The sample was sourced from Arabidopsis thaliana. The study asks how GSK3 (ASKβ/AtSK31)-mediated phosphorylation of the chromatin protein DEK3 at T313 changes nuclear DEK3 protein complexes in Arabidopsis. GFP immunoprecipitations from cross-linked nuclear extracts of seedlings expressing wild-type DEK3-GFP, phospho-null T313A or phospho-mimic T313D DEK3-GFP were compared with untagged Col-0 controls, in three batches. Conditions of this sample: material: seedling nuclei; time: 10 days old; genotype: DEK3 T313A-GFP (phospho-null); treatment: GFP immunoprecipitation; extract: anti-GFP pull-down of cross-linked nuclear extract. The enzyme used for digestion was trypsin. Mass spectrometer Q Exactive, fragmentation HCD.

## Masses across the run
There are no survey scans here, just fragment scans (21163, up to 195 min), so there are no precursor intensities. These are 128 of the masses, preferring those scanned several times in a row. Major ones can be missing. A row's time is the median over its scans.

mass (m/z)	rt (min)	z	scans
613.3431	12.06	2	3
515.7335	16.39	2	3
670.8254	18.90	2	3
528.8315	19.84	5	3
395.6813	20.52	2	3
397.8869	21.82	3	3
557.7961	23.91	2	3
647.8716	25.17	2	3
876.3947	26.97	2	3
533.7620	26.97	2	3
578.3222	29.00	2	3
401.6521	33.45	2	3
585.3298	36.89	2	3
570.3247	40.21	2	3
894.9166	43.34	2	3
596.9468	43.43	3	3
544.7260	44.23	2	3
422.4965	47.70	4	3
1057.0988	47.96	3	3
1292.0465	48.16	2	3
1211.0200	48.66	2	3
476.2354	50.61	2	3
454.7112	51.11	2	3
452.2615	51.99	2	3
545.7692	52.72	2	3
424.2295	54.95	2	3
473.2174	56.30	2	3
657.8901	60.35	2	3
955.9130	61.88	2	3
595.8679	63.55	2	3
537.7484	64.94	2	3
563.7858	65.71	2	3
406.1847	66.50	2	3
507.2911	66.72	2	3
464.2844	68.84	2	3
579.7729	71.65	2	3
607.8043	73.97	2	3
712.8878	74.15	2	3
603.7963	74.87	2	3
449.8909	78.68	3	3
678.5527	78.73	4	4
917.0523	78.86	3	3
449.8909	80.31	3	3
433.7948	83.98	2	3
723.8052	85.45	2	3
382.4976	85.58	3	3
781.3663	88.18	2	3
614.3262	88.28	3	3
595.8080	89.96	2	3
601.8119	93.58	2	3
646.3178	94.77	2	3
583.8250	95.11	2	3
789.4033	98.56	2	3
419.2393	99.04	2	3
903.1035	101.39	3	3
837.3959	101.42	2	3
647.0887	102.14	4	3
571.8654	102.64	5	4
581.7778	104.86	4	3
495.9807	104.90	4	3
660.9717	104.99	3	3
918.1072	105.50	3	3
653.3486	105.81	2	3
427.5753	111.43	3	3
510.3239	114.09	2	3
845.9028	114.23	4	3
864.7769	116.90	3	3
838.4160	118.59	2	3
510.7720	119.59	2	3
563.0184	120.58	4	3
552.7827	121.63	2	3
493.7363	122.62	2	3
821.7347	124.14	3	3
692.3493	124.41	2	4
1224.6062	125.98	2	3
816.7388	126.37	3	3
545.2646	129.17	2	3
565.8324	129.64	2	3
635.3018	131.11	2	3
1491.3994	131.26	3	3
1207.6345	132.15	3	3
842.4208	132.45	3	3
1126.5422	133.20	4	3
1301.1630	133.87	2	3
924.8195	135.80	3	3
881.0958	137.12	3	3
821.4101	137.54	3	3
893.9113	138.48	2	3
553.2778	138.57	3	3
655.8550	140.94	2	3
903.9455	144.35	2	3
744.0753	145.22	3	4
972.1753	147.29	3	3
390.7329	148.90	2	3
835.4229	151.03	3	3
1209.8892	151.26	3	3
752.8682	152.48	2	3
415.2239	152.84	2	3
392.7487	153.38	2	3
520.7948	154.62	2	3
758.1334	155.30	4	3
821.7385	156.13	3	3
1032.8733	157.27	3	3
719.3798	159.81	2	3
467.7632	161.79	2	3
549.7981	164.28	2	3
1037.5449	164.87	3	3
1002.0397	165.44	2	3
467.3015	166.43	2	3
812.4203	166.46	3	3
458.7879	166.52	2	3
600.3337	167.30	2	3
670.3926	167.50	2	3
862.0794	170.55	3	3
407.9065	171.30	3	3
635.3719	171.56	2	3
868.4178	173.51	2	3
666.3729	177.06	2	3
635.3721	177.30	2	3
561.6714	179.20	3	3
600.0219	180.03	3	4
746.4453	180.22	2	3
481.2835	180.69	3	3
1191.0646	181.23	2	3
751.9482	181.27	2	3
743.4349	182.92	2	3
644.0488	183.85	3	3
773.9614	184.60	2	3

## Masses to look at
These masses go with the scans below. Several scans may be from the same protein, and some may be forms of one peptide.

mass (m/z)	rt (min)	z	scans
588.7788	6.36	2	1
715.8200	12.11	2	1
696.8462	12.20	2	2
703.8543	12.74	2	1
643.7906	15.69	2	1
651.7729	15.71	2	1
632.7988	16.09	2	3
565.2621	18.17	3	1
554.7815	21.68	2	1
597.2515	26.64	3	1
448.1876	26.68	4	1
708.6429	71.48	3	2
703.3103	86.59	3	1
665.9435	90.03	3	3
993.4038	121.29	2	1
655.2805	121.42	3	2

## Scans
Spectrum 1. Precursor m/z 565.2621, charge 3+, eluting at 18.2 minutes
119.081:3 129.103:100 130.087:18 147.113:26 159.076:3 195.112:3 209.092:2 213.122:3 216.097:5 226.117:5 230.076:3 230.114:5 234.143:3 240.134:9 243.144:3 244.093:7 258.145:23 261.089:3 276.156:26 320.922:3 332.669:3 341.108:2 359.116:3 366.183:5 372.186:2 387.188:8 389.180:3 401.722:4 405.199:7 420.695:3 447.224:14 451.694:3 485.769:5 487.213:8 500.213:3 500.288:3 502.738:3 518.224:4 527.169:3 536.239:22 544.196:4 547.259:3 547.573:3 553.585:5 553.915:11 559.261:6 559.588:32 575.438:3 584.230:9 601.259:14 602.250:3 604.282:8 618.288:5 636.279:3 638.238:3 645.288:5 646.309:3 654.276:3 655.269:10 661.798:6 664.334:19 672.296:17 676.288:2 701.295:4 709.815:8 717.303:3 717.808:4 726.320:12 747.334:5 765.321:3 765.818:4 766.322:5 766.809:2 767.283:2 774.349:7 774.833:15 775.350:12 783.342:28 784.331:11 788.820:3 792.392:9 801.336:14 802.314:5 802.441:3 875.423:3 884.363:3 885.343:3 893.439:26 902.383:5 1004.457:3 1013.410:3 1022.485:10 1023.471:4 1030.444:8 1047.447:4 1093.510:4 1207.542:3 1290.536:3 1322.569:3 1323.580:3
Matched peaks: 129.103: y1-H2O, 130.087: y1-NH3, 147.113: y1, 216.097: int. NE-CO, 226.117: b2-NH3, 230.076: int. DN, 230.114: int. TQ, 243.144: b2, 244.093: int. NE, 258.145: y2-H2O, 261.089: int. ME, 276.156: y2, 332.669: y5++, 372.186: b3, 387.188: y3-H2O, 405.199: y3, 447.224: y7++, 451.694: b8++, 487.213: b4, 502.738: y8-H2O++, 518.224: y4-H2O, 536.239: y4, 547.259: y9++, 559.261: p-H2O+++, 559.588: p-NH3+++, 584.230: b5-NH3, 601.259: b5, 604.282: y10++, 645.288: b11++, 654.276: b6-H2O, 655.269: b6-NH3, 661.798: y11++, 664.334: y5, 672.296: b6, 701.295: b12-NH3++, 709.815: b12++, 717.808: y12-NH3++, 726.320: y12++, 765.321: b13-H2O++, 765.818: b13-NH3++, 766.322: b13-NH3++ 13C, 774.833: y13-NH3++, 783.342: y13++, 792.392: y6, 801.336: b7, 875.423: y7-H2O, 893.439: y7, 902.383: b8, 1013.410: b9-NH3, 1022.485: y8, 1030.444: b9, 1093.510: y9
ID: KNEDNAETQKMEEK (near certain)
Source protein: DEK domain-containing chromatin-associated protein 3 (DEK3, Q9SUA1)

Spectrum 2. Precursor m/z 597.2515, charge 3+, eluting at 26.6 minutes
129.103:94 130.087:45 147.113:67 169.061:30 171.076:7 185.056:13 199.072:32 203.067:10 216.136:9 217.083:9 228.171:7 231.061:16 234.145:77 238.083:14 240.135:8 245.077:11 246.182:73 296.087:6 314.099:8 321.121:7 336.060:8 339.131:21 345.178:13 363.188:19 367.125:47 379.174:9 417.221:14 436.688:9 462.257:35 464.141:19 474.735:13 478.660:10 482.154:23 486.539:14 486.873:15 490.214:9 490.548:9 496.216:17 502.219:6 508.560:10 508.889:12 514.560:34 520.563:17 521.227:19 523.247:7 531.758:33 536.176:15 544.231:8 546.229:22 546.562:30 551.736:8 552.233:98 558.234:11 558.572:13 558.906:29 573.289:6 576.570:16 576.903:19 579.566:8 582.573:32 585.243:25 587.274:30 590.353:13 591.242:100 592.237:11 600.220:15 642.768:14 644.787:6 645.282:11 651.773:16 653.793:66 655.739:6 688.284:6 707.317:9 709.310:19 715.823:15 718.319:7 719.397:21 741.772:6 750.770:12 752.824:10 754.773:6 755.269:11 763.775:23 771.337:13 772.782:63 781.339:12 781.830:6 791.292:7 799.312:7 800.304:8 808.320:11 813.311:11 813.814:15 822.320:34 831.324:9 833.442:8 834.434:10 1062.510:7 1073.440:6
Matched peaks: 129.103: y1-H2O, 130.087: y1-NH3, 147.113: y1, 203.067: a2, 228.171: y2-H2O, 231.061: b2, 246.182: y2, 345.178: int. KES, 462.257: y4, 478.660: b8++, 520.563: y13+++, 536.176: b9++, 551.736: y9++, 558.906: y14+++, 573.289: y5-H2O, 591.242: p-H2O+++, 600.220: b10++, 642.768: y11-H2O++, 651.773: y11++, 655.739: b11-H2O++, 688.284: b6, 707.317: y12-NH3++, 715.823: y12++, 719.397: y6, 763.775: b13-H2O++, 771.337: y13-H2O++, 772.782: b13++, 813.311: b14-H2O++, 813.814: b14-NH3++, 822.320: b14++, 834.434: y7
ID: DDEKAETEDKESEVK and a potassium ion in place of a proton (+37.956 Da), position not fixed by the fragments (very likely)
Source protein: DEK domain-containing chromatin-associated protein 3 (DEK3, Q9SUA1)

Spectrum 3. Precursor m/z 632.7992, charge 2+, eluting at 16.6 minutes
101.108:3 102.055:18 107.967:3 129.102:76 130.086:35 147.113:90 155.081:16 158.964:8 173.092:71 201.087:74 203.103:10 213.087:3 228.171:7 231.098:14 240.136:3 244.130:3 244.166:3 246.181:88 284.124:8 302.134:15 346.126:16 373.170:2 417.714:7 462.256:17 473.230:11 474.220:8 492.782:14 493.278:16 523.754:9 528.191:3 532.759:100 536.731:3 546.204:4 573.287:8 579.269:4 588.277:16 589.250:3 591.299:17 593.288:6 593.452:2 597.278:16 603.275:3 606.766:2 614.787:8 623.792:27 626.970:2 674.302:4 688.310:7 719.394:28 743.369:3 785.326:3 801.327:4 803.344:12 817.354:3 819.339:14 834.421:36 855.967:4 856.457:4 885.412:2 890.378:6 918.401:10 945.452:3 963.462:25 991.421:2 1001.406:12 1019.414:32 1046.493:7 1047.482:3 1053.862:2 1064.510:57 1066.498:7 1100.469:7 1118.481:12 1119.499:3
Relative to scan 2, the neutral mass is about 525.15 Da lighter. Recurring here: that scan's y1, y2, y4, y6 and y7.
Matched peaks: 101.108: K immonium, 102.055: E immonium, 129.102: y1-H2O, 130.086: y1-NH3, 147.113: y1, 173.092: a2, 201.087: b2, 203.103: int. ET-CO, 213.087: int. ET-H2O, 228.171: y2-H2O, 231.098: int. ET, 244.130: int. DK, 246.181: y2, 284.124: b3-H2O, 302.134: b3, 346.126: int. TED, 373.170: int. EDK, 417.714: y7++, 462.256: y4, 473.230: y8-H2O++, 474.220: int. TEDK, 523.754: y9-H2O++, 528.191: b5-H2O, 532.759: y9++, 546.204: b5, 573.287: y5-H2O, 588.277: y10-H2O++, 591.299: y5, 597.278: y10++, 623.792: p-H2O++, 674.302: b6, 719.394: y6, 785.326: b7-H2O, 803.344: b7, 834.421: y7, 890.378: b8, 945.452: y8-H2O, 963.462: y8, 991.421: a9, 1001.406: b9-H2O, 1019.414: b9, 1046.493: y9-H2O, 1047.482: y9-NH3, 1064.510: y9, 1100.469: b10-H2O, 1118.481: b10
ID: AETEDKESEVK (near certain)
Source protein: DEK domain-containing chromatin-associated protein 3 (DEK3, Q9SUA1)

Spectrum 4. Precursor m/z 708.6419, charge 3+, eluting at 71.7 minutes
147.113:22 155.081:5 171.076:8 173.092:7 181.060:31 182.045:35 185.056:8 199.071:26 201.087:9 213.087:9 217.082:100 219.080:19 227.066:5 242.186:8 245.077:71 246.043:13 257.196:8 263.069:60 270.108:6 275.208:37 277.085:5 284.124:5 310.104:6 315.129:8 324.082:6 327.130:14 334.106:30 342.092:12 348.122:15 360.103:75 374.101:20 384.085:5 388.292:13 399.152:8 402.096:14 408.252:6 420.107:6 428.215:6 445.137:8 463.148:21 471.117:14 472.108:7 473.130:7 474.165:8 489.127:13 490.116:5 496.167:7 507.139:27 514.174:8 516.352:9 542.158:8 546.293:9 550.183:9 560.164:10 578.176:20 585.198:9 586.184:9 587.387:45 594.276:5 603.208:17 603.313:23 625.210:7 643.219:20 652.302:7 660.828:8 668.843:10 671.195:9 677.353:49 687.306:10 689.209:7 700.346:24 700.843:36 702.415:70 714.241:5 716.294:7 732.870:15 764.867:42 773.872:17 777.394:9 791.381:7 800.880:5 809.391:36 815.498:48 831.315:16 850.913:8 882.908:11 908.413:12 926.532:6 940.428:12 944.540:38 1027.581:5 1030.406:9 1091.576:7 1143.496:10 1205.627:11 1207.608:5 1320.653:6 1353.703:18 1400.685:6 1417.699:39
Matched peaks: 147.113: y1, 173.092: int. AE-CO, 201.087: int. AE, 213.087: int. PD, 217.082: a2, 219.080: int. M[+15.9949]A, 227.066: b2-H2O, 242.186: int. IK, 245.077: b2, 257.196: y2-H2O, 263.069: int. DM[+15.9949], 275.208: y2, 277.085: int. M[+15.9949]E, 315.129: int. DAQ, 327.130: int. PDN, 334.106: int. DM[+15.9949]A, 342.092: b3-H2O, 348.122: int. M[+15.9949]AE, 360.103: b3, 388.292: y3, 408.252: y7++, 428.215: int. IDAQ, 463.148: int. EDM[+15.9949]A, 474.165: int. PDNM[+15.9949], 489.127: b4-H2O, 507.139: b4, 514.174: b5-CH4SO, 516.352: y4, 546.293: y9++, 550.183: a5, 560.164: b5-H2O, 578.176: b5, 587.387: y5, 603.208: int. PDNM[+15.9949]E, 603.313: y10++, 643.219: b6-CH4SO, 660.828: y11++, 687.306: p-CH4SO+++, 689.209: b6-H2O, 700.346: y12-H2O++, 700.843: y12-NH3++, 702.415: y6, 716.294: int. PDNM[+15.9949]EI, 764.867: y13-H2O++, 773.872: y13++, 777.394: y14-CH4SO++, 800.880: y14-NH3++, 809.391: y14++, 815.498: y7, 850.913: y15-CH4SO++, 882.908: y15++, 926.532: y8-H2O, 940.428: y16++, 944.540: y8, 1027.581: y9-CH4SO, 1091.576: y9, 1205.627: y10, 1320.653: y11, 1353.703: y12-CH4SO, 1417.699: y12
ID: DEDM[+15.9949]AEPDNM[+15.9949]EIDAQIKK (near certain)
Source protein: DEK domain-containing chromatin-associated protein 3 (DEK3, Q9SUA1)

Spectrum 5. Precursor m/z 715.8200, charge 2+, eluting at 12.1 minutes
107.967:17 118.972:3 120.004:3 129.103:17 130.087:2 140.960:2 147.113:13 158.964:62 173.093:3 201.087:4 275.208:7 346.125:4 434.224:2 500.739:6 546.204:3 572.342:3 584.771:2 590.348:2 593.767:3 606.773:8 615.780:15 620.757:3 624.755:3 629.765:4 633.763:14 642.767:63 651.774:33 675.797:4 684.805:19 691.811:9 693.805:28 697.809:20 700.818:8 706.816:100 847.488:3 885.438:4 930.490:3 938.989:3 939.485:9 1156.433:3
Compared with scan 3, this peptide measures about 166.04 Da heavier. Recurring here: that scan's b2, b5 and y1. Shifted by that mass, divided by the ion's charge: scan 3's y6 to 885.438 (y7 here), y7++ to 500.739 (y8++ here), y9++ to 615.780 (y10++ here).
Matched peaks: 129.103: y1-H2O, 130.087: y1-NH3, 147.113: y1, 173.093: a2, 201.087: b2, 275.208: y2, 346.125: int. TED, 500.739: y8++, 546.204: b5, 572.342: y5-H2O, 590.348: y5, 606.773: y10-H2O++, 615.780: y10++, 633.763: b11-H2O++, 642.767: b11++, 706.816: p-H2O++, 885.438: y7, 1156.433: b10
ID: AETEDKESEVKK and a calcium ion in place of two protons (+37.947 Da), position not fixed by the fragments (very likely)
Source protein: DEK domain-containing chromatin-associated protein 3 (DEK3, Q9SUA1)

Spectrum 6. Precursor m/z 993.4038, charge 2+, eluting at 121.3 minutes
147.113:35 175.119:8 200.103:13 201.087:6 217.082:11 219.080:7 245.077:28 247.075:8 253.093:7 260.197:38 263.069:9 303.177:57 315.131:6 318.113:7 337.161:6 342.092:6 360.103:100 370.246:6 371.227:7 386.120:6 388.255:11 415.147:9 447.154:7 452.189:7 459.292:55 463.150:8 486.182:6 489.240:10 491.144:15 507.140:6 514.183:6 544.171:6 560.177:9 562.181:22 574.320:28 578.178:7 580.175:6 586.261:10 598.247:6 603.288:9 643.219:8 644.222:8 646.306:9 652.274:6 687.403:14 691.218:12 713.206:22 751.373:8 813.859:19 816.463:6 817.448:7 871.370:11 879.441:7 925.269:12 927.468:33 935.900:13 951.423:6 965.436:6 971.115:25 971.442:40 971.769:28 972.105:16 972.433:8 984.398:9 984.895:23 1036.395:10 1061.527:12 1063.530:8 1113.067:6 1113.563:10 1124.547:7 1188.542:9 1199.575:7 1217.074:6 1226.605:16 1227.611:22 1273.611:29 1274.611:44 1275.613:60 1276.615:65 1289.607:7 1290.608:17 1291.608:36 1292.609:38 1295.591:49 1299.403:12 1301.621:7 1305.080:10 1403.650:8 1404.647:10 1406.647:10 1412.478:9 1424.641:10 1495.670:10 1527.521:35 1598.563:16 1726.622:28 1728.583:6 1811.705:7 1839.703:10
Against scan 4, this peptide measures about 138.11 Da lighter. The peaks in common include scan 4's b2, b3 and y1. Shifted by that mass, divided by the ion's charge: scan 4's y15++ to 813.859 (y14++ here), y16++ to 871.370 (y15++ here).
Matched peaks: 147.113: y1, 200.103: int. AQ, 201.087: int. AE, 217.082: a2, 219.080: int. DM-CO, 245.077: b2, 247.075: int. DM, 260.197: y2, 315.131: int. DAQ, 318.113: int. DMA, 342.092: b3-H2O, 360.103: b3, 370.246: y3-H2O, 371.227: y3-NH3, 388.255: y3, 447.154: int. EDMA, 459.292: y4, 463.150: a4, 491.144: b4, 544.171: b5-H2O, 562.181: b5, 574.320: y5, 687.403: y6, 691.218: b6, 813.859: y14++, 871.370: y15++, 935.900: y16++, 984.398: p-H2O++, 984.895: p-NH3++, 1061.527: y9, 1295.591: y11, 1299.403: b11, 1424.641: y12, 1495.670: y13, 1527.521: b13, 1598.563: b14, 1726.622: b15, 1811.705: a16, 1839.703: b16
ID: DEDMAEPDNMEIDAQIK plus a sodium ion in place of a proton (+21.982 Da), site not determined (very likely)
Source protein: DEK domain-containing chromatin-associated protein 3 (DEK3, Q9SUA1)

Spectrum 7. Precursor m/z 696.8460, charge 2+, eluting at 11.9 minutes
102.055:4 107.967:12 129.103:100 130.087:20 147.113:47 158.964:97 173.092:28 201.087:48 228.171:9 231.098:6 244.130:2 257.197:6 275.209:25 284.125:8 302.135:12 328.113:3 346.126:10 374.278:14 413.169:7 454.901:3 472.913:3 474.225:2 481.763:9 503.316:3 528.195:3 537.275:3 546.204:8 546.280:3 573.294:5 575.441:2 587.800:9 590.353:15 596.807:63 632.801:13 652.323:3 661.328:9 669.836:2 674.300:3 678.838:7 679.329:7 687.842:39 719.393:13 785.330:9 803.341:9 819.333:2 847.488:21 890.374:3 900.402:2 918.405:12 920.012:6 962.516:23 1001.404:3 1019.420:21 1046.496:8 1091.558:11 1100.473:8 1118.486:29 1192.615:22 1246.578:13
Compared with scan 5, the neutral mass is about 37.95 Da lighter. Recurring here: that scan's b2, b5, y1, y2 and y5. Shifted by that mass, divided by the ion's charge: that scan's b10 to 1118.486, y7 to 847.488, y8++ to 481.763, y10++ to 596.807.
Matched peaks: 102.055: E immonium, 129.103: y1-H2O, 130.087: y1-NH3, 147.113: y1, 173.092: a2, 201.087: b2, 228.171: int. VK, 231.098: int. ET, 244.130: int. DK, 257.197: y2-H2O, 275.209: y2, 284.125: b3-H2O, 302.135: b3, 328.113: int. TED-H2O, 346.126: int. TED, 374.278: y3, 413.169: b4-H2O, 481.763: y8++, 503.316: y4, 528.195: b5-H2O, 537.275: y9-H2O++, 546.204: b5, 546.280: y9++, 587.800: y10-H2O++, 590.353: y5, 596.807: y10++, 652.323: y11-H2O++, 661.328: y11++, 674.300: b6, 687.842: p-H2O++, 719.393: y6, 785.330: b7-H2O, 803.341: b7, 847.488: y7, 890.374: b8, 962.516: y8, 1001.404: b9-H2O, 1019.420: b9, 1091.558: y9, 1100.473: b10-H2O, 1118.486: b10, 1192.615: y10, 1246.578: b11
ID: AETEDKESEVKK (near certain)
Source protein: DEK domain-containing chromatin-associated protein 3 (DEK3, Q9SUA1)

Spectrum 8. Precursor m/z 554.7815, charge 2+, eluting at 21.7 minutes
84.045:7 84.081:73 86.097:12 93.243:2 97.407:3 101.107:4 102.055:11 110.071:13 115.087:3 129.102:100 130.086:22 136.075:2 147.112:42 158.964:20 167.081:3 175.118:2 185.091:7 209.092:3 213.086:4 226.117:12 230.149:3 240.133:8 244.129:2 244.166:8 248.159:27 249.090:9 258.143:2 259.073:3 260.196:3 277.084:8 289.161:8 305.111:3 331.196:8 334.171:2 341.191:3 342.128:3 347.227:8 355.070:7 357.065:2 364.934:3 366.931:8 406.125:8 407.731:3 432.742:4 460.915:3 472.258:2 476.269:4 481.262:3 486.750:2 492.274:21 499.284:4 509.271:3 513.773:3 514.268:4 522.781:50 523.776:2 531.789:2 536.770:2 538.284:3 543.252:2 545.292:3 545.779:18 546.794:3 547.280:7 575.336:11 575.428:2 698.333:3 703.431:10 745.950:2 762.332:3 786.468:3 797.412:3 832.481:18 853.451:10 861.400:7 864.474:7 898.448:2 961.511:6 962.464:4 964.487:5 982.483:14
Matched peaks: 84.045: E-H2O immonium, 84.081: K-NH3 immonium, 101.107: K immonium, 102.055: E immonium, 129.102: y1-H2O, 130.086: y1-NH3, 147.112: y1, 213.086: b2-CH4SO, 230.149: y2-H2O, 248.159: y2, 249.090: a2, 259.073: b2-H2O, 277.084: b2, 342.128: b3-CH4SO, 347.227: y3, 406.125: b3, 407.731: y7-H2O++, 472.258: y8-H2O++, 476.269: y4, 481.262: y8++, 522.781: p-CH4SO++, 545.779: p-H2O++, 575.336: y5, 698.333: b6-CH4SO, 703.431: y6, 762.332: b6, 832.481: y7, 861.400: b7, 898.448: b8-CH4SO, 961.511: y8
ID: M[+15.9949]EEKVEVTK (near certain)
Source protein: DEK domain-containing chromatin-associated protein 3 (DEK3, Q9SUA1)

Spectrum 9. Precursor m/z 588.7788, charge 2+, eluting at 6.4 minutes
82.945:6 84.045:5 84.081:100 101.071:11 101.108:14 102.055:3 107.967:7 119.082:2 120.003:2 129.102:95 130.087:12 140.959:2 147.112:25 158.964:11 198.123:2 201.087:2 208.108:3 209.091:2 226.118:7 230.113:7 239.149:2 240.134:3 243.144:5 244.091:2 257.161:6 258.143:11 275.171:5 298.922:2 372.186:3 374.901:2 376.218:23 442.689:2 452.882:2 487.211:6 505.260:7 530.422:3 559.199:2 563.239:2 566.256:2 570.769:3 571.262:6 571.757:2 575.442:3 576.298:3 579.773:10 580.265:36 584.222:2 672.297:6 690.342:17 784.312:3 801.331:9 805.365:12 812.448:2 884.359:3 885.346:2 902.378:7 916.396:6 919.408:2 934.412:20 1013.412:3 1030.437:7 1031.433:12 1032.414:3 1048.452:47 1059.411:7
Against scan 1, this peptide measures about 517.22 Da lighter. The peaks in common include scan 1's b2, b3, b4, b6, b7, b8, b9 and y1. Moved by the same mass: that scan's y6 to 275.171 (y2 here), y7 to 376.218 (y3 here), y8 to 505.260 (y4 here), y9 to 576.298 (y5 here).
Matched peaks: 84.045: E-H2O immonium, 84.081: K-NH3 immonium, 101.071: Q immonium, 101.108: a1, 102.055: E immonium, 129.102: y1-H2O, 130.087: y1-NH3, 147.112: y1, 201.087: int. AE, 226.118: b2-NH3, 230.113: int. TQ, 243.144: b2, 244.091: int. NE, 257.161: y2-H2O, 258.143: y2-NH3, 275.171: y2, 372.186: b3, 376.218: y3, 442.689: b8-H2O++, 487.211: b4, 505.260: y4, 576.298: y5, 579.773: p-H2O++, 580.265: p-NH3++, 584.222: b5-NH3, 672.297: b6, 690.342: y6, 784.312: b7-NH3, 801.331: b7, 805.365: y7, 884.359: b8-H2O, 885.346: b8-NH3, 902.378: b8, 916.396: y8-H2O, 934.412: y8, 1013.412: b9-NH3, 1030.437: b9, 1031.433: y9-NH3, 1048.452: y9
ID: KNEDNAETQK (near certain)
Source protein: DEK domain-containing chromatin-associated protein 3 (DEK3, Q9SUA1)

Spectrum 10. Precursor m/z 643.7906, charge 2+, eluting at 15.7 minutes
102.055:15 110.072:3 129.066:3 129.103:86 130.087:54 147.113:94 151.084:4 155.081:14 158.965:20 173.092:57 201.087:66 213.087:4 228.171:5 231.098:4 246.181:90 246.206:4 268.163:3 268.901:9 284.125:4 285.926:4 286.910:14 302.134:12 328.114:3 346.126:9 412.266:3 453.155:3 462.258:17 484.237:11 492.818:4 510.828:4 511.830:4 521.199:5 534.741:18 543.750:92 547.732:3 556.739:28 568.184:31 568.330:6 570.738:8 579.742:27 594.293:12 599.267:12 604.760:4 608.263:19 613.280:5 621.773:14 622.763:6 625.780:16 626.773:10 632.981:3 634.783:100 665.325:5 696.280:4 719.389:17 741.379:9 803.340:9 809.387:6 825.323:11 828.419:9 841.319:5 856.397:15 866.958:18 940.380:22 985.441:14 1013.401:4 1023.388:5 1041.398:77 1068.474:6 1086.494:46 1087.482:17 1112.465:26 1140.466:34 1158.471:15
Compared with scan 3, the neutral mass is about 21.98 Da heavier. The peaks in common include scan 3's b2, b3, y1, y2, y4 and y6. Shifted by that mass: that scan's b5 to 568.184, b6 to 696.280, b7 to 825.323, b9 to 1041.398, b10 to 1140.466.
Matched peaks: 102.055: E immonium, 129.103: y1-H2O, 130.087: y1-NH3, 147.113: y1, 173.092: a2, 201.087: b2, 213.087: int. ET-H2O, 228.171: y2-H2O, 231.098: int. ET, 246.181: y2, 284.125: b3-H2O, 302.134: b3, 328.114: int. ESE-H2O, 346.126: int. ESE, 453.155: b4, 462.258: y4, 521.199: b9++, 534.741: y9-H2O++, 543.750: y9++, 568.184: b5, 570.738: b10++, 599.267: y10-H2O++, 634.783: p-H2O++, 696.280: b6, 719.389: y6, 825.323: b7, 985.441: y8, 1013.401: a9, 1023.388: b9-H2O, 1041.398: b9, 1068.474: y9-H2O, 1086.494: y9, 1112.465: a10, 1140.466: b10
ID: AETEDKESEVK with a sodium ion in place of a proton (+21.982 Da); the site is not settled (very likely)
Source protein: DEK domain-containing chromatin-associated protein 3 (DEK3, Q9SUA1)

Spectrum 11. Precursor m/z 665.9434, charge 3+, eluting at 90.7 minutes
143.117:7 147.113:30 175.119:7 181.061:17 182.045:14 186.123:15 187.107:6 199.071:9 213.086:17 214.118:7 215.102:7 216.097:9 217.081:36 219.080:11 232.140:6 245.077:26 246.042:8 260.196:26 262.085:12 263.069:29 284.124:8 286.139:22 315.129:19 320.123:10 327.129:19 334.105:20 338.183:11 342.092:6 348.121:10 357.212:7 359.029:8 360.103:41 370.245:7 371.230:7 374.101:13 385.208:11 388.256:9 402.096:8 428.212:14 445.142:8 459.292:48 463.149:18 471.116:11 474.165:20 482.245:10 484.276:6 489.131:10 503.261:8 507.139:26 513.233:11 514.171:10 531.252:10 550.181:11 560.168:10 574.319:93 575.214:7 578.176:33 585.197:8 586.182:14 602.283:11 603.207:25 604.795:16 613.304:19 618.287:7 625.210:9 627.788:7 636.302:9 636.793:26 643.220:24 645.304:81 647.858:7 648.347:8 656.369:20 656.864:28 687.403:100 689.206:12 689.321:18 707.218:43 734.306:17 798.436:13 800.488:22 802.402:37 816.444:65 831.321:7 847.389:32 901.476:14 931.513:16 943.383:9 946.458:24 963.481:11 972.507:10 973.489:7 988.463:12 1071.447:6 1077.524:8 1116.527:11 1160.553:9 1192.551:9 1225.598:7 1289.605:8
Relative to scan 4, the neutral mass is about 128.10 Da lighter. Shared peaks include scan 4's b2, b3, b4, b5 and y1. Moved by the same mass: that scan's y3 to 260.196 (y2 here), y4 to 388.256 (y3 here), y5 to 459.292 (y4 here), y6 to 574.319 (y5 here), y7 to 687.403 (y6 here).
Matched peaks: 147.113: y1, 213.086: int. PD, 217.081: a2, 219.080: int. M[+15.9949]A, 245.077: b2, 260.196: y2, 262.085: int. NM[+15.9949], 263.069: int. DM[+15.9949], 315.129: int. DAQ, 327.129: int. PDN, 334.105: int. DM[+15.9949]A, 342.092: b3-H2O, 348.121: int. M[+15.9949]AE, 360.103: b3, 370.245: y3-H2O, 371.230: y3-NH3, 388.256: y3, 428.212: int. IDAQ, 459.292: y4, 463.149: int. EDM[+15.9949]A, 474.165: int. PDNM[+15.9949], 482.245: y8++, 489.131: b4-H2O, 507.139: b4, 550.181: a5, 560.168: b5-H2O, 574.319: y5, 578.176: b5, 603.207: int. PDNM[+15.9949]E, 613.304: y11-CH4SO++, 636.302: y11-H2O++, 636.793: y11-NH3++, 643.220: b6-CH4SO, 645.304: y11++, 687.403: y6, 689.206: b6-H2O, 707.218: b6, 798.436: y7-H2O, 816.444: y7, 946.458: y8-NH3, 963.481: y8, 1077.524: y9, 1192.551: y10, 1225.598: y11-CH4SO, 1289.605: y11
ID: DEDM[+15.9949]AEPDNM[+15.9949]EIDAQIK (near certain)
Source protein: DEK domain-containing chromatin-associated protein 3 (DEK3, Q9SUA1)

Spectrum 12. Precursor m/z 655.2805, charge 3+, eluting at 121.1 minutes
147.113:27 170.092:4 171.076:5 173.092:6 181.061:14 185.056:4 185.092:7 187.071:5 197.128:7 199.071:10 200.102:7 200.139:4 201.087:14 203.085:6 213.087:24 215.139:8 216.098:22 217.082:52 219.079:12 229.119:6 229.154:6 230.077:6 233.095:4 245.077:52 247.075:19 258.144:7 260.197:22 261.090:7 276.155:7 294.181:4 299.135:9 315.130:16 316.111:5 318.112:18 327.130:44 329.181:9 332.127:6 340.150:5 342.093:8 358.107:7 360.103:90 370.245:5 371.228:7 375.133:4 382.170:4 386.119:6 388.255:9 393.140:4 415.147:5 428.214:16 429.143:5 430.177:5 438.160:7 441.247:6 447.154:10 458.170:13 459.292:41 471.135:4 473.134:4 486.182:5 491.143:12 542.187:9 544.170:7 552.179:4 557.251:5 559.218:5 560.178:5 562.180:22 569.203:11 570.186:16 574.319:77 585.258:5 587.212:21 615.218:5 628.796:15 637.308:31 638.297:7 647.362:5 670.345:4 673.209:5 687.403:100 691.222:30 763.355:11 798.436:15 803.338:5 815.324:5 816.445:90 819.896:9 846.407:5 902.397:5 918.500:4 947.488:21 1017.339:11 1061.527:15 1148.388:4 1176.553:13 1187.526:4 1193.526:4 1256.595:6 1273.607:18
Against scan 6, this peptide measures about 21.97 Da lighter. Recurring here: scan 6's b6, y1, y2, y3, y4, y5, y6 and y9. Shifted by that mass: that scan's y11 to 1273.607.
Matched peaks: 147.113: y1, 173.092: int. AE-CO, 185.092: int. PD-CO, 187.071: int. DA, 200.102: int. AQ, 201.087: int. AE, 203.085: int. MA, 213.087: int. PD, 217.082: a2, 219.079: int. DM-CO, 229.119: int. ID, 230.077: int. DN, 233.095: int. ME-CO, 245.077: b2, 247.075: int. DM, 260.197: y2, 261.090: int. ME, 315.130: int. DAQ, 318.112: int. DMA, 327.130: int. PDN, 332.127: int. MAE, 342.093: b3-H2O, 360.103: b3, 370.245: y3-H2O, 371.228: y3-NH3, 375.133: int. NME, 388.255: y3, 428.214: int. IDAQ, 447.154: int. EDMA, 458.170: int. PDNM, 459.292: y4, 473.134: b4-H2O, 491.143: b4, 544.170: b5-H2O, 562.180: b5, 574.319: y5, 587.212: int. PDNME, 628.796: y11-NH3++, 637.308: y11++, 673.209: b6-H2O, 687.403: y6, 691.222: b6, 798.436: y7-H2O, 816.445: y7, 947.488: y8, 1017.339: b9, 1061.527: y9, 1148.388: b10, 1176.553: y10, 1273.607: y11
ID: DEDMAEPDNMEIDAQIK (near certain)
Source protein: DEK domain-containing chromatin-associated protein 3 (DEK3, Q9SUA1)

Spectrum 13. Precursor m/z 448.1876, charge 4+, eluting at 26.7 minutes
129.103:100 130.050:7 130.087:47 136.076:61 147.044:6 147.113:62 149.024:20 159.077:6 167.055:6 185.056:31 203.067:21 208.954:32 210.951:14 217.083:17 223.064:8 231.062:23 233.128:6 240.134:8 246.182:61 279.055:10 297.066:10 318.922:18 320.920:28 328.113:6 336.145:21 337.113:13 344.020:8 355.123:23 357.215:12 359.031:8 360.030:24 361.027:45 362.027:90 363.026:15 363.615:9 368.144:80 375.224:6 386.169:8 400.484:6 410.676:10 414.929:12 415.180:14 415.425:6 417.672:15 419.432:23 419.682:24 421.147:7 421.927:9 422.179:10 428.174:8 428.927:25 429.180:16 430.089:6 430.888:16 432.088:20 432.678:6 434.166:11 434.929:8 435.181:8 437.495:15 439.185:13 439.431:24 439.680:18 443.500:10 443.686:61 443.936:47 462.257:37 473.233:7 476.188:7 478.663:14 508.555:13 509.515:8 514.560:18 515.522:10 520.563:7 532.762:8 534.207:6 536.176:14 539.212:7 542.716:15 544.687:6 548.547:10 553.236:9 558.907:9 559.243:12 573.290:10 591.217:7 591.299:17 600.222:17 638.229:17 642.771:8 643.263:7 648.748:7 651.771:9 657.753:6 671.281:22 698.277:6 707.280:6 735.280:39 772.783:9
Matched peaks: -
ID: no reliable match

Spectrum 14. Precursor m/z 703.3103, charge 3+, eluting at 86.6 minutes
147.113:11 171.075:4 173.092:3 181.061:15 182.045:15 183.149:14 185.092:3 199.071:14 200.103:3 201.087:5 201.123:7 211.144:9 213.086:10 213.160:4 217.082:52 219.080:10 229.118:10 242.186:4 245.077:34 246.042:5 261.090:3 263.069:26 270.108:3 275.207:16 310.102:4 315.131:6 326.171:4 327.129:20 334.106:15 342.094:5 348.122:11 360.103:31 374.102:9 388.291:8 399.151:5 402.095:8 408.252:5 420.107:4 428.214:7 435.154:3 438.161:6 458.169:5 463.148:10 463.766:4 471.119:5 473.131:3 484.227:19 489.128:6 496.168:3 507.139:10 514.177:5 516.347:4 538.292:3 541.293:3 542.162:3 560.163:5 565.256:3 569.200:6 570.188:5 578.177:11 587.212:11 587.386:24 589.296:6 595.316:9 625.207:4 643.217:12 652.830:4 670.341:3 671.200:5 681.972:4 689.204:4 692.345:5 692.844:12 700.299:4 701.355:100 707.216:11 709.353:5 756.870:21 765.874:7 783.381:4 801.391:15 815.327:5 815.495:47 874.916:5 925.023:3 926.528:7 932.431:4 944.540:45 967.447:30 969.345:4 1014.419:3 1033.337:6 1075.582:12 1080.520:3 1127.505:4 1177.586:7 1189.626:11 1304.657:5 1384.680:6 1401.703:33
Relative to scan 4, the neutral mass is about 15.99 Da lighter. The peaks in common include scan 4's y1, y2, y3, y4, y5, y7, y7++ and y8. Moved by the same mass, divided by the ion's charge: scan 4's y9 to 1075.582, y9++ to 538.292, y10 to 1189.626, y10++ to 595.316, y11 to 1304.657.
Matched peaks: 147.113: y1, 173.092: int. AE-CO, 185.092: int. PD-CO, 200.103: int. AQ, 201.087: int. AE, 201.123: int. ID-CO, 213.086: int. PD, 217.082: a2, 219.080: int. M[+15.9949]A, 229.118: int. ID, 242.186: int. IK, 245.077: b2, 261.090: int. ME, 263.069: int. DM[+15.9949], 275.207: y2, 315.131: int. DAQ, 327.129: int. PDN, 334.106: int. DM[+15.9949]A, 342.094: b3-H2O, 348.122: int. M[+15.9949]AE, 360.103: b3, 388.291: y3, 408.252: y7++, 428.214: int. IDAQ, 458.169: int. PDNM, 463.148: int. EDM[+15.9949]A, 463.766: y8-H2O++, 489.128: b4-H2O, 507.139: b4, 514.177: b5-CH4SO, 516.347: y4, 538.292: y9++, 560.163: b5-H2O, 578.177: b5, 587.212: int. PDNME, 587.386: y5, 595.316: y10++, 643.217: b6-CH4SO, 652.830: y11++, 681.972: p-CH4SO+++, 689.204: b6-H2O, 692.345: y12-H2O++, 692.844: y12-NH3++, 700.299: int. PDNMEI, 701.355: y12++, 707.216: b6, 756.870: y13-H2O++, 765.874: y13++, 801.391: y14++, 815.495: y7, 874.916: y15++, 926.528: y8-H2O, 932.431: y16++, 944.540: y8, 969.345: b9-CH4SO, 1033.337: b9, 1075.582: y9, 1189.626: y10, 1304.657: y11, 1384.680: y12-NH3, 1401.703: y12
ID: DEDM[+15.9949]AEPDNMEIDAQIKK (near certain)
Source protein: DEK domain-containing chromatin-associated protein 3 (DEK3, Q9SUA1)

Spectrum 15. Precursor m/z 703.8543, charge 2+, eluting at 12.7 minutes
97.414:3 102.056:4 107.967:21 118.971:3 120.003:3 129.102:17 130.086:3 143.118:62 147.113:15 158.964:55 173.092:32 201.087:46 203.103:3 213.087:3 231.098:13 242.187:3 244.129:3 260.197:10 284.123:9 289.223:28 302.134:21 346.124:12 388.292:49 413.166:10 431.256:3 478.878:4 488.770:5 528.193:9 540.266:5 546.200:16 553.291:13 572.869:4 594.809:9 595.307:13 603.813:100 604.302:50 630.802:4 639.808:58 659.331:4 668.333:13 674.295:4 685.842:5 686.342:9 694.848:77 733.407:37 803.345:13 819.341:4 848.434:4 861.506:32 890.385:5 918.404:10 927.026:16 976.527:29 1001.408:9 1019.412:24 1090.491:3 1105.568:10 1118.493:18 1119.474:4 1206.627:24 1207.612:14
Against scan 7, this peptide measures about 14.02 Da heavier. The peaks in common include that scan's b3, b5, b6, b7, b8, b9, b10 and y1. Moved by the same mass: scan 7's y2 to 289.223, y3 to 388.292, y6 to 733.407, y7 to 861.506, y8 to 976.527.
Matched peaks: 102.056: E immonium, 129.102: y1-H2O, 130.086: y1-NH3, 147.113: y1, 173.092: a2, 201.087: b2, 203.103: int. ET-CO, 213.087: int. ET-H2O, 231.098: int. ET, 242.187: int. VK[+14.0157], 244.129: int. DK, 284.123: b3-H2O, 289.223: y2, 302.134: b3, 346.124: int. TED, 388.292: y3, 413.166: b4-H2O, 431.256: y7++, 488.770: y8++, 528.193: b5-H2O, 546.200: b5, 553.291: y9++, 594.809: y10-H2O++, 595.307: y10-NH3++, 603.813: y10++, 630.802: b11++, 659.331: y11-H2O++, 668.333: y11++, 674.295: b6, 694.848: p-H2O++, 733.407: y6, 803.345: b7, 861.506: y7, 890.385: b8, 976.527: y8, 1001.408: b9-H2O, 1019.412: b9, 1090.491: a10, 1105.568: y9, 1118.493: b10, 1206.627: y10
ID: AETEDKESEVK[+14.0157]K (very likely)
Source protein: DEK domain-containing chromatin-associated protein 3 (DEK3, Q9SUA1)

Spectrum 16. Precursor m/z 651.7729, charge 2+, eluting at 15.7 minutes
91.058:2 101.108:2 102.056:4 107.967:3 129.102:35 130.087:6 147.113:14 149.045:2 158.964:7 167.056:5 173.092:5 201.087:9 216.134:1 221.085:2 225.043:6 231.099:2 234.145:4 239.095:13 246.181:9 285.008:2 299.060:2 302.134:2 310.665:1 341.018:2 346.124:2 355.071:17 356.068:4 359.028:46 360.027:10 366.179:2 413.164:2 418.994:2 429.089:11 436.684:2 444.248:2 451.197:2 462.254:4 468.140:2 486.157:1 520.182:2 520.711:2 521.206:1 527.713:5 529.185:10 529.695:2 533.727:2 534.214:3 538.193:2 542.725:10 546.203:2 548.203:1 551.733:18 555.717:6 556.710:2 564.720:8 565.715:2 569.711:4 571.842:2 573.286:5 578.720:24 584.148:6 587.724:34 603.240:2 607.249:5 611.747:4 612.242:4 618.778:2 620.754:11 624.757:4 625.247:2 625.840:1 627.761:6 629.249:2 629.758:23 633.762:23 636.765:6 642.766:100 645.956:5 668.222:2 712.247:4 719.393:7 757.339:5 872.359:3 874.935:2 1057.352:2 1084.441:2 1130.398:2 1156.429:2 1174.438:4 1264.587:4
Against scan 3, this peptide measures about 37.95 Da heavier. The peaks in common include scan 3's b2, b3, y1, y2, y4 and y6. Shifted by that mass: scan 3's b5 to 584.148, b6 to 712.247, b9 to 1057.352, b10 to 1156.429, y7 to 872.359.
Matched peaks: 101.108: K immonium, 102.056: E immonium, 129.102: y1-H2O, 130.087: y1-NH3, 147.113: y1, 173.092: a2, 201.087: b2, 231.099: int. ET, 246.181: y2, 302.134: b3, 346.124: int. ESE, 413.164: b4-H2O, 436.684: y7++, 444.248: y4-H2O, 462.254: y4, 520.182: b9-H2O++, 529.185: b9++, 542.725: y9-H2O++, 551.733: y9++, 569.711: b10-H2O++, 573.286: y5-H2O, 578.720: b10++, 584.148: b5, 607.249: y10-H2O++, 642.766: p-H2O++, 712.247: b6, 719.393: y6, 872.359: y7, 1057.352: b9, 1084.441: y9-H2O, 1156.429: b10
ID: AETEDKESEVK with a calcium ion in place of two protons (+37.947 Da) (unlocalised) (very likely)
Source protein: DEK domain-containing chromatin-associated protein 3 (DEK3, Q9SUA1)

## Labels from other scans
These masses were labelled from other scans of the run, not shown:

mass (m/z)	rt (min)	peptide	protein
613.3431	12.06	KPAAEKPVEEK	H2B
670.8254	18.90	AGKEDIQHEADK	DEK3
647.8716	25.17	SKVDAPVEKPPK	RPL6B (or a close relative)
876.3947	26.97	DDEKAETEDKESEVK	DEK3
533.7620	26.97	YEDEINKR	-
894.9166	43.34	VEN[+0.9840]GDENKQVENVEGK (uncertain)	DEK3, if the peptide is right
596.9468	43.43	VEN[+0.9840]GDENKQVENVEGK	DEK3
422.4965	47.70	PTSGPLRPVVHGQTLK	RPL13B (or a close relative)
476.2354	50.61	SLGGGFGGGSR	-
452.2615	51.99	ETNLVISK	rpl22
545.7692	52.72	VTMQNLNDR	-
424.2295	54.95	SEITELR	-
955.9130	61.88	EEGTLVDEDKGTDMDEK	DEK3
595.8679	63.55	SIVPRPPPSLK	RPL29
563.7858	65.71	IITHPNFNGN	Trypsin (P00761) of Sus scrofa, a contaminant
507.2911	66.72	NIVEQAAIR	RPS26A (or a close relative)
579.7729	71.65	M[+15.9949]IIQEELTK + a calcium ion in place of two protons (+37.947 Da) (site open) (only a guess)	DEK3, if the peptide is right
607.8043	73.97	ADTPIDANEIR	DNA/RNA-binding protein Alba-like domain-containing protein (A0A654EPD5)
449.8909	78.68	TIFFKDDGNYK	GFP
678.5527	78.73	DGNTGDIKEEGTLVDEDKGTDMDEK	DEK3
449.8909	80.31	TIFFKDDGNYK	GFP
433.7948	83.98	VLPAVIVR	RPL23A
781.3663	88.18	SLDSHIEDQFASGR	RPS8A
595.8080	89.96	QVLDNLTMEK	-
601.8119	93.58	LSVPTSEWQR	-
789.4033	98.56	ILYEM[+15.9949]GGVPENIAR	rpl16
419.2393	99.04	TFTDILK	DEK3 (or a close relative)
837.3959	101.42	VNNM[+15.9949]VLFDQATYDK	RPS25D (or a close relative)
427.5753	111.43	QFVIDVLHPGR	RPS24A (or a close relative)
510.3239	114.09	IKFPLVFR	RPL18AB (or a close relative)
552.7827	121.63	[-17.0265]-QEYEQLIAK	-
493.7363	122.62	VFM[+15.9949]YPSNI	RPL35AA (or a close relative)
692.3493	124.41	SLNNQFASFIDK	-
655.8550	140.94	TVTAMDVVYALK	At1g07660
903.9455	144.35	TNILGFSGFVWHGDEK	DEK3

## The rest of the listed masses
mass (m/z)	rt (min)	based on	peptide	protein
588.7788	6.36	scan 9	KNEDNAETQK	DEK3
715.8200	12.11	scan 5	AETEDKESEVKK and a calcium ion in place of two protons (+37.947 Da), position not fixed by the fragments	DEK3
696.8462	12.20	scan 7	AETEDKESEVKK	DEK3
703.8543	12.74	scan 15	AETEDKESEVK[+14.0157]K	DEK3
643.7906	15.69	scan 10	AETEDKESEVK with a sodium ion in place of a proton (+21.982 Da) (unlocalised)	DEK3
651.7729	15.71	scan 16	AETEDKESEVK + a calcium ion in place of two protons (+37.947 Da) (site open)	DEK3
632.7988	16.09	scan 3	AETEDKESEVK	DEK3
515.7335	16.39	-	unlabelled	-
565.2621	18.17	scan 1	KNEDNAETQKMEEK	DEK3
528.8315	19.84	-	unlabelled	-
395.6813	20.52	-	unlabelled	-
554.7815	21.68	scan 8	M[+15.9949]EEKVEVTK	DEK3
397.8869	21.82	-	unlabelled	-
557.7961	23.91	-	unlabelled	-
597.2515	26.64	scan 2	DDEKAETEDKESEVK plus a potassium ion in place of a proton (+37.956 Da), site not determined	DEK3
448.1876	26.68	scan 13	unlabelled	-
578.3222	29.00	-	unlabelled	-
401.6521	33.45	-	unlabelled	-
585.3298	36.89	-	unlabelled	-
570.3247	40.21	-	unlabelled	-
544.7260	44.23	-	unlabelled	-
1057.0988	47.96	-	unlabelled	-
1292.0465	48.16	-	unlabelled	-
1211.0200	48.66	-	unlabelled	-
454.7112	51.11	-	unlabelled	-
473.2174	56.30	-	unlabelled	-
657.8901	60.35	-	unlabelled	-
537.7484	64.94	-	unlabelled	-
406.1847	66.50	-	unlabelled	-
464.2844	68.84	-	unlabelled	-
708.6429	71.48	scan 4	DEDM[+15.9949]AEPDNM[+15.9949]EIDAQIKK	DEK3
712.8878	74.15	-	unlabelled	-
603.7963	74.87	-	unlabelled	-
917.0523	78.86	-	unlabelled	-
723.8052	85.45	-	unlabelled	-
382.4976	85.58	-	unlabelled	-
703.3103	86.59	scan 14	DEDM[+15.9949]AEPDNMEIDAQIKK	DEK3
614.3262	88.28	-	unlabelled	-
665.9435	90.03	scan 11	DEDM[+15.9949]AEPDNM[+15.9949]EIDAQIK	DEK3
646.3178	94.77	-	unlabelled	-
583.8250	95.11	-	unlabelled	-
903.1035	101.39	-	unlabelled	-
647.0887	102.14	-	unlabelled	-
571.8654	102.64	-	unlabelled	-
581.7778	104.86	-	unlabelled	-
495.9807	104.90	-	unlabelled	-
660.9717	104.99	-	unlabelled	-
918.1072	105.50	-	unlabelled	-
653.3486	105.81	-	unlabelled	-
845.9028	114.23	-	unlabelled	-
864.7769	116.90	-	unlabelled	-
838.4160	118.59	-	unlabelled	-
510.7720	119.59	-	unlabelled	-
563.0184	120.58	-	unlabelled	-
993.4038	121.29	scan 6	DEDMAEPDNMEIDAQIK with a sodium ion in place of a proton (+21.982 Da) (unlocalised)	DEK3
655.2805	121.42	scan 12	DEDMAEPDNMEIDAQIK	DEK3
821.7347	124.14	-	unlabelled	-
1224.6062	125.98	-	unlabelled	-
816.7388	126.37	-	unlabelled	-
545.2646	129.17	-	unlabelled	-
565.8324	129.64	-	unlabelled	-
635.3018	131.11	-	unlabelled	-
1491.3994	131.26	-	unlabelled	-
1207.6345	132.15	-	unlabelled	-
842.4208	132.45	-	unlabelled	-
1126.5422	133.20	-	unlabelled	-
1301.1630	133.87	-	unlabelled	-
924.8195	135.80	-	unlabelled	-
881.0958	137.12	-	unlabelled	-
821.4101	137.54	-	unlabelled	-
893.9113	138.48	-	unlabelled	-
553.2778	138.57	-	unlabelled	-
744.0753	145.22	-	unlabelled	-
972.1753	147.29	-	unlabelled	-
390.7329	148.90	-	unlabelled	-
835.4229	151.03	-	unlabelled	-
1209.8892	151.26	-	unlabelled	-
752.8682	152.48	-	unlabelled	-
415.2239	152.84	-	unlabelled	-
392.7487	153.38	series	probably a PEG-type polymer or detergent, one of a series 44.026 Da apart in neutral mass	-
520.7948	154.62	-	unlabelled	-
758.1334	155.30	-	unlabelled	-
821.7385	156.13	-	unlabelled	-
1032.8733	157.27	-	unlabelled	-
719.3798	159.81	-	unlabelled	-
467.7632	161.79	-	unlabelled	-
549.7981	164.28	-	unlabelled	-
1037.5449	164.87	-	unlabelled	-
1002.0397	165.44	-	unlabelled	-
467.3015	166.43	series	probably a PEG-type polymer or detergent, one of a series 44.026 Da apart in neutral mass	-
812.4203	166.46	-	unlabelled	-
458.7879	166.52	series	probably a PEG-type polymer or detergent, one of a series 44.026 Da apart in neutral mass	-
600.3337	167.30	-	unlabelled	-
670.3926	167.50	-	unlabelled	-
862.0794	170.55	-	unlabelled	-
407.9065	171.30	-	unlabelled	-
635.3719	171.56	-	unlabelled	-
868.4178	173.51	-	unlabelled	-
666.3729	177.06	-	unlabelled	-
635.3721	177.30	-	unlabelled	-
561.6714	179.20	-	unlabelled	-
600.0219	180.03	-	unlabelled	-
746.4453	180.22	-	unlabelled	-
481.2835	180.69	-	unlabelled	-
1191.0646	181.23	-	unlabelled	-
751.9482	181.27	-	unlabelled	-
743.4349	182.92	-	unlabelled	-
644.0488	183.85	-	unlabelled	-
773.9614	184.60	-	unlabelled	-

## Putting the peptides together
- Scans 1, 2, 3, 4, 5, 6, 7, 8, 9, 10, 11, 12, 14, 15 and 16: 8 peptides of DEK domain-containing chromatin-associated protein 3 (DEK3, Q9SUA1). These scans cover residues 43-94 of its 763 residues.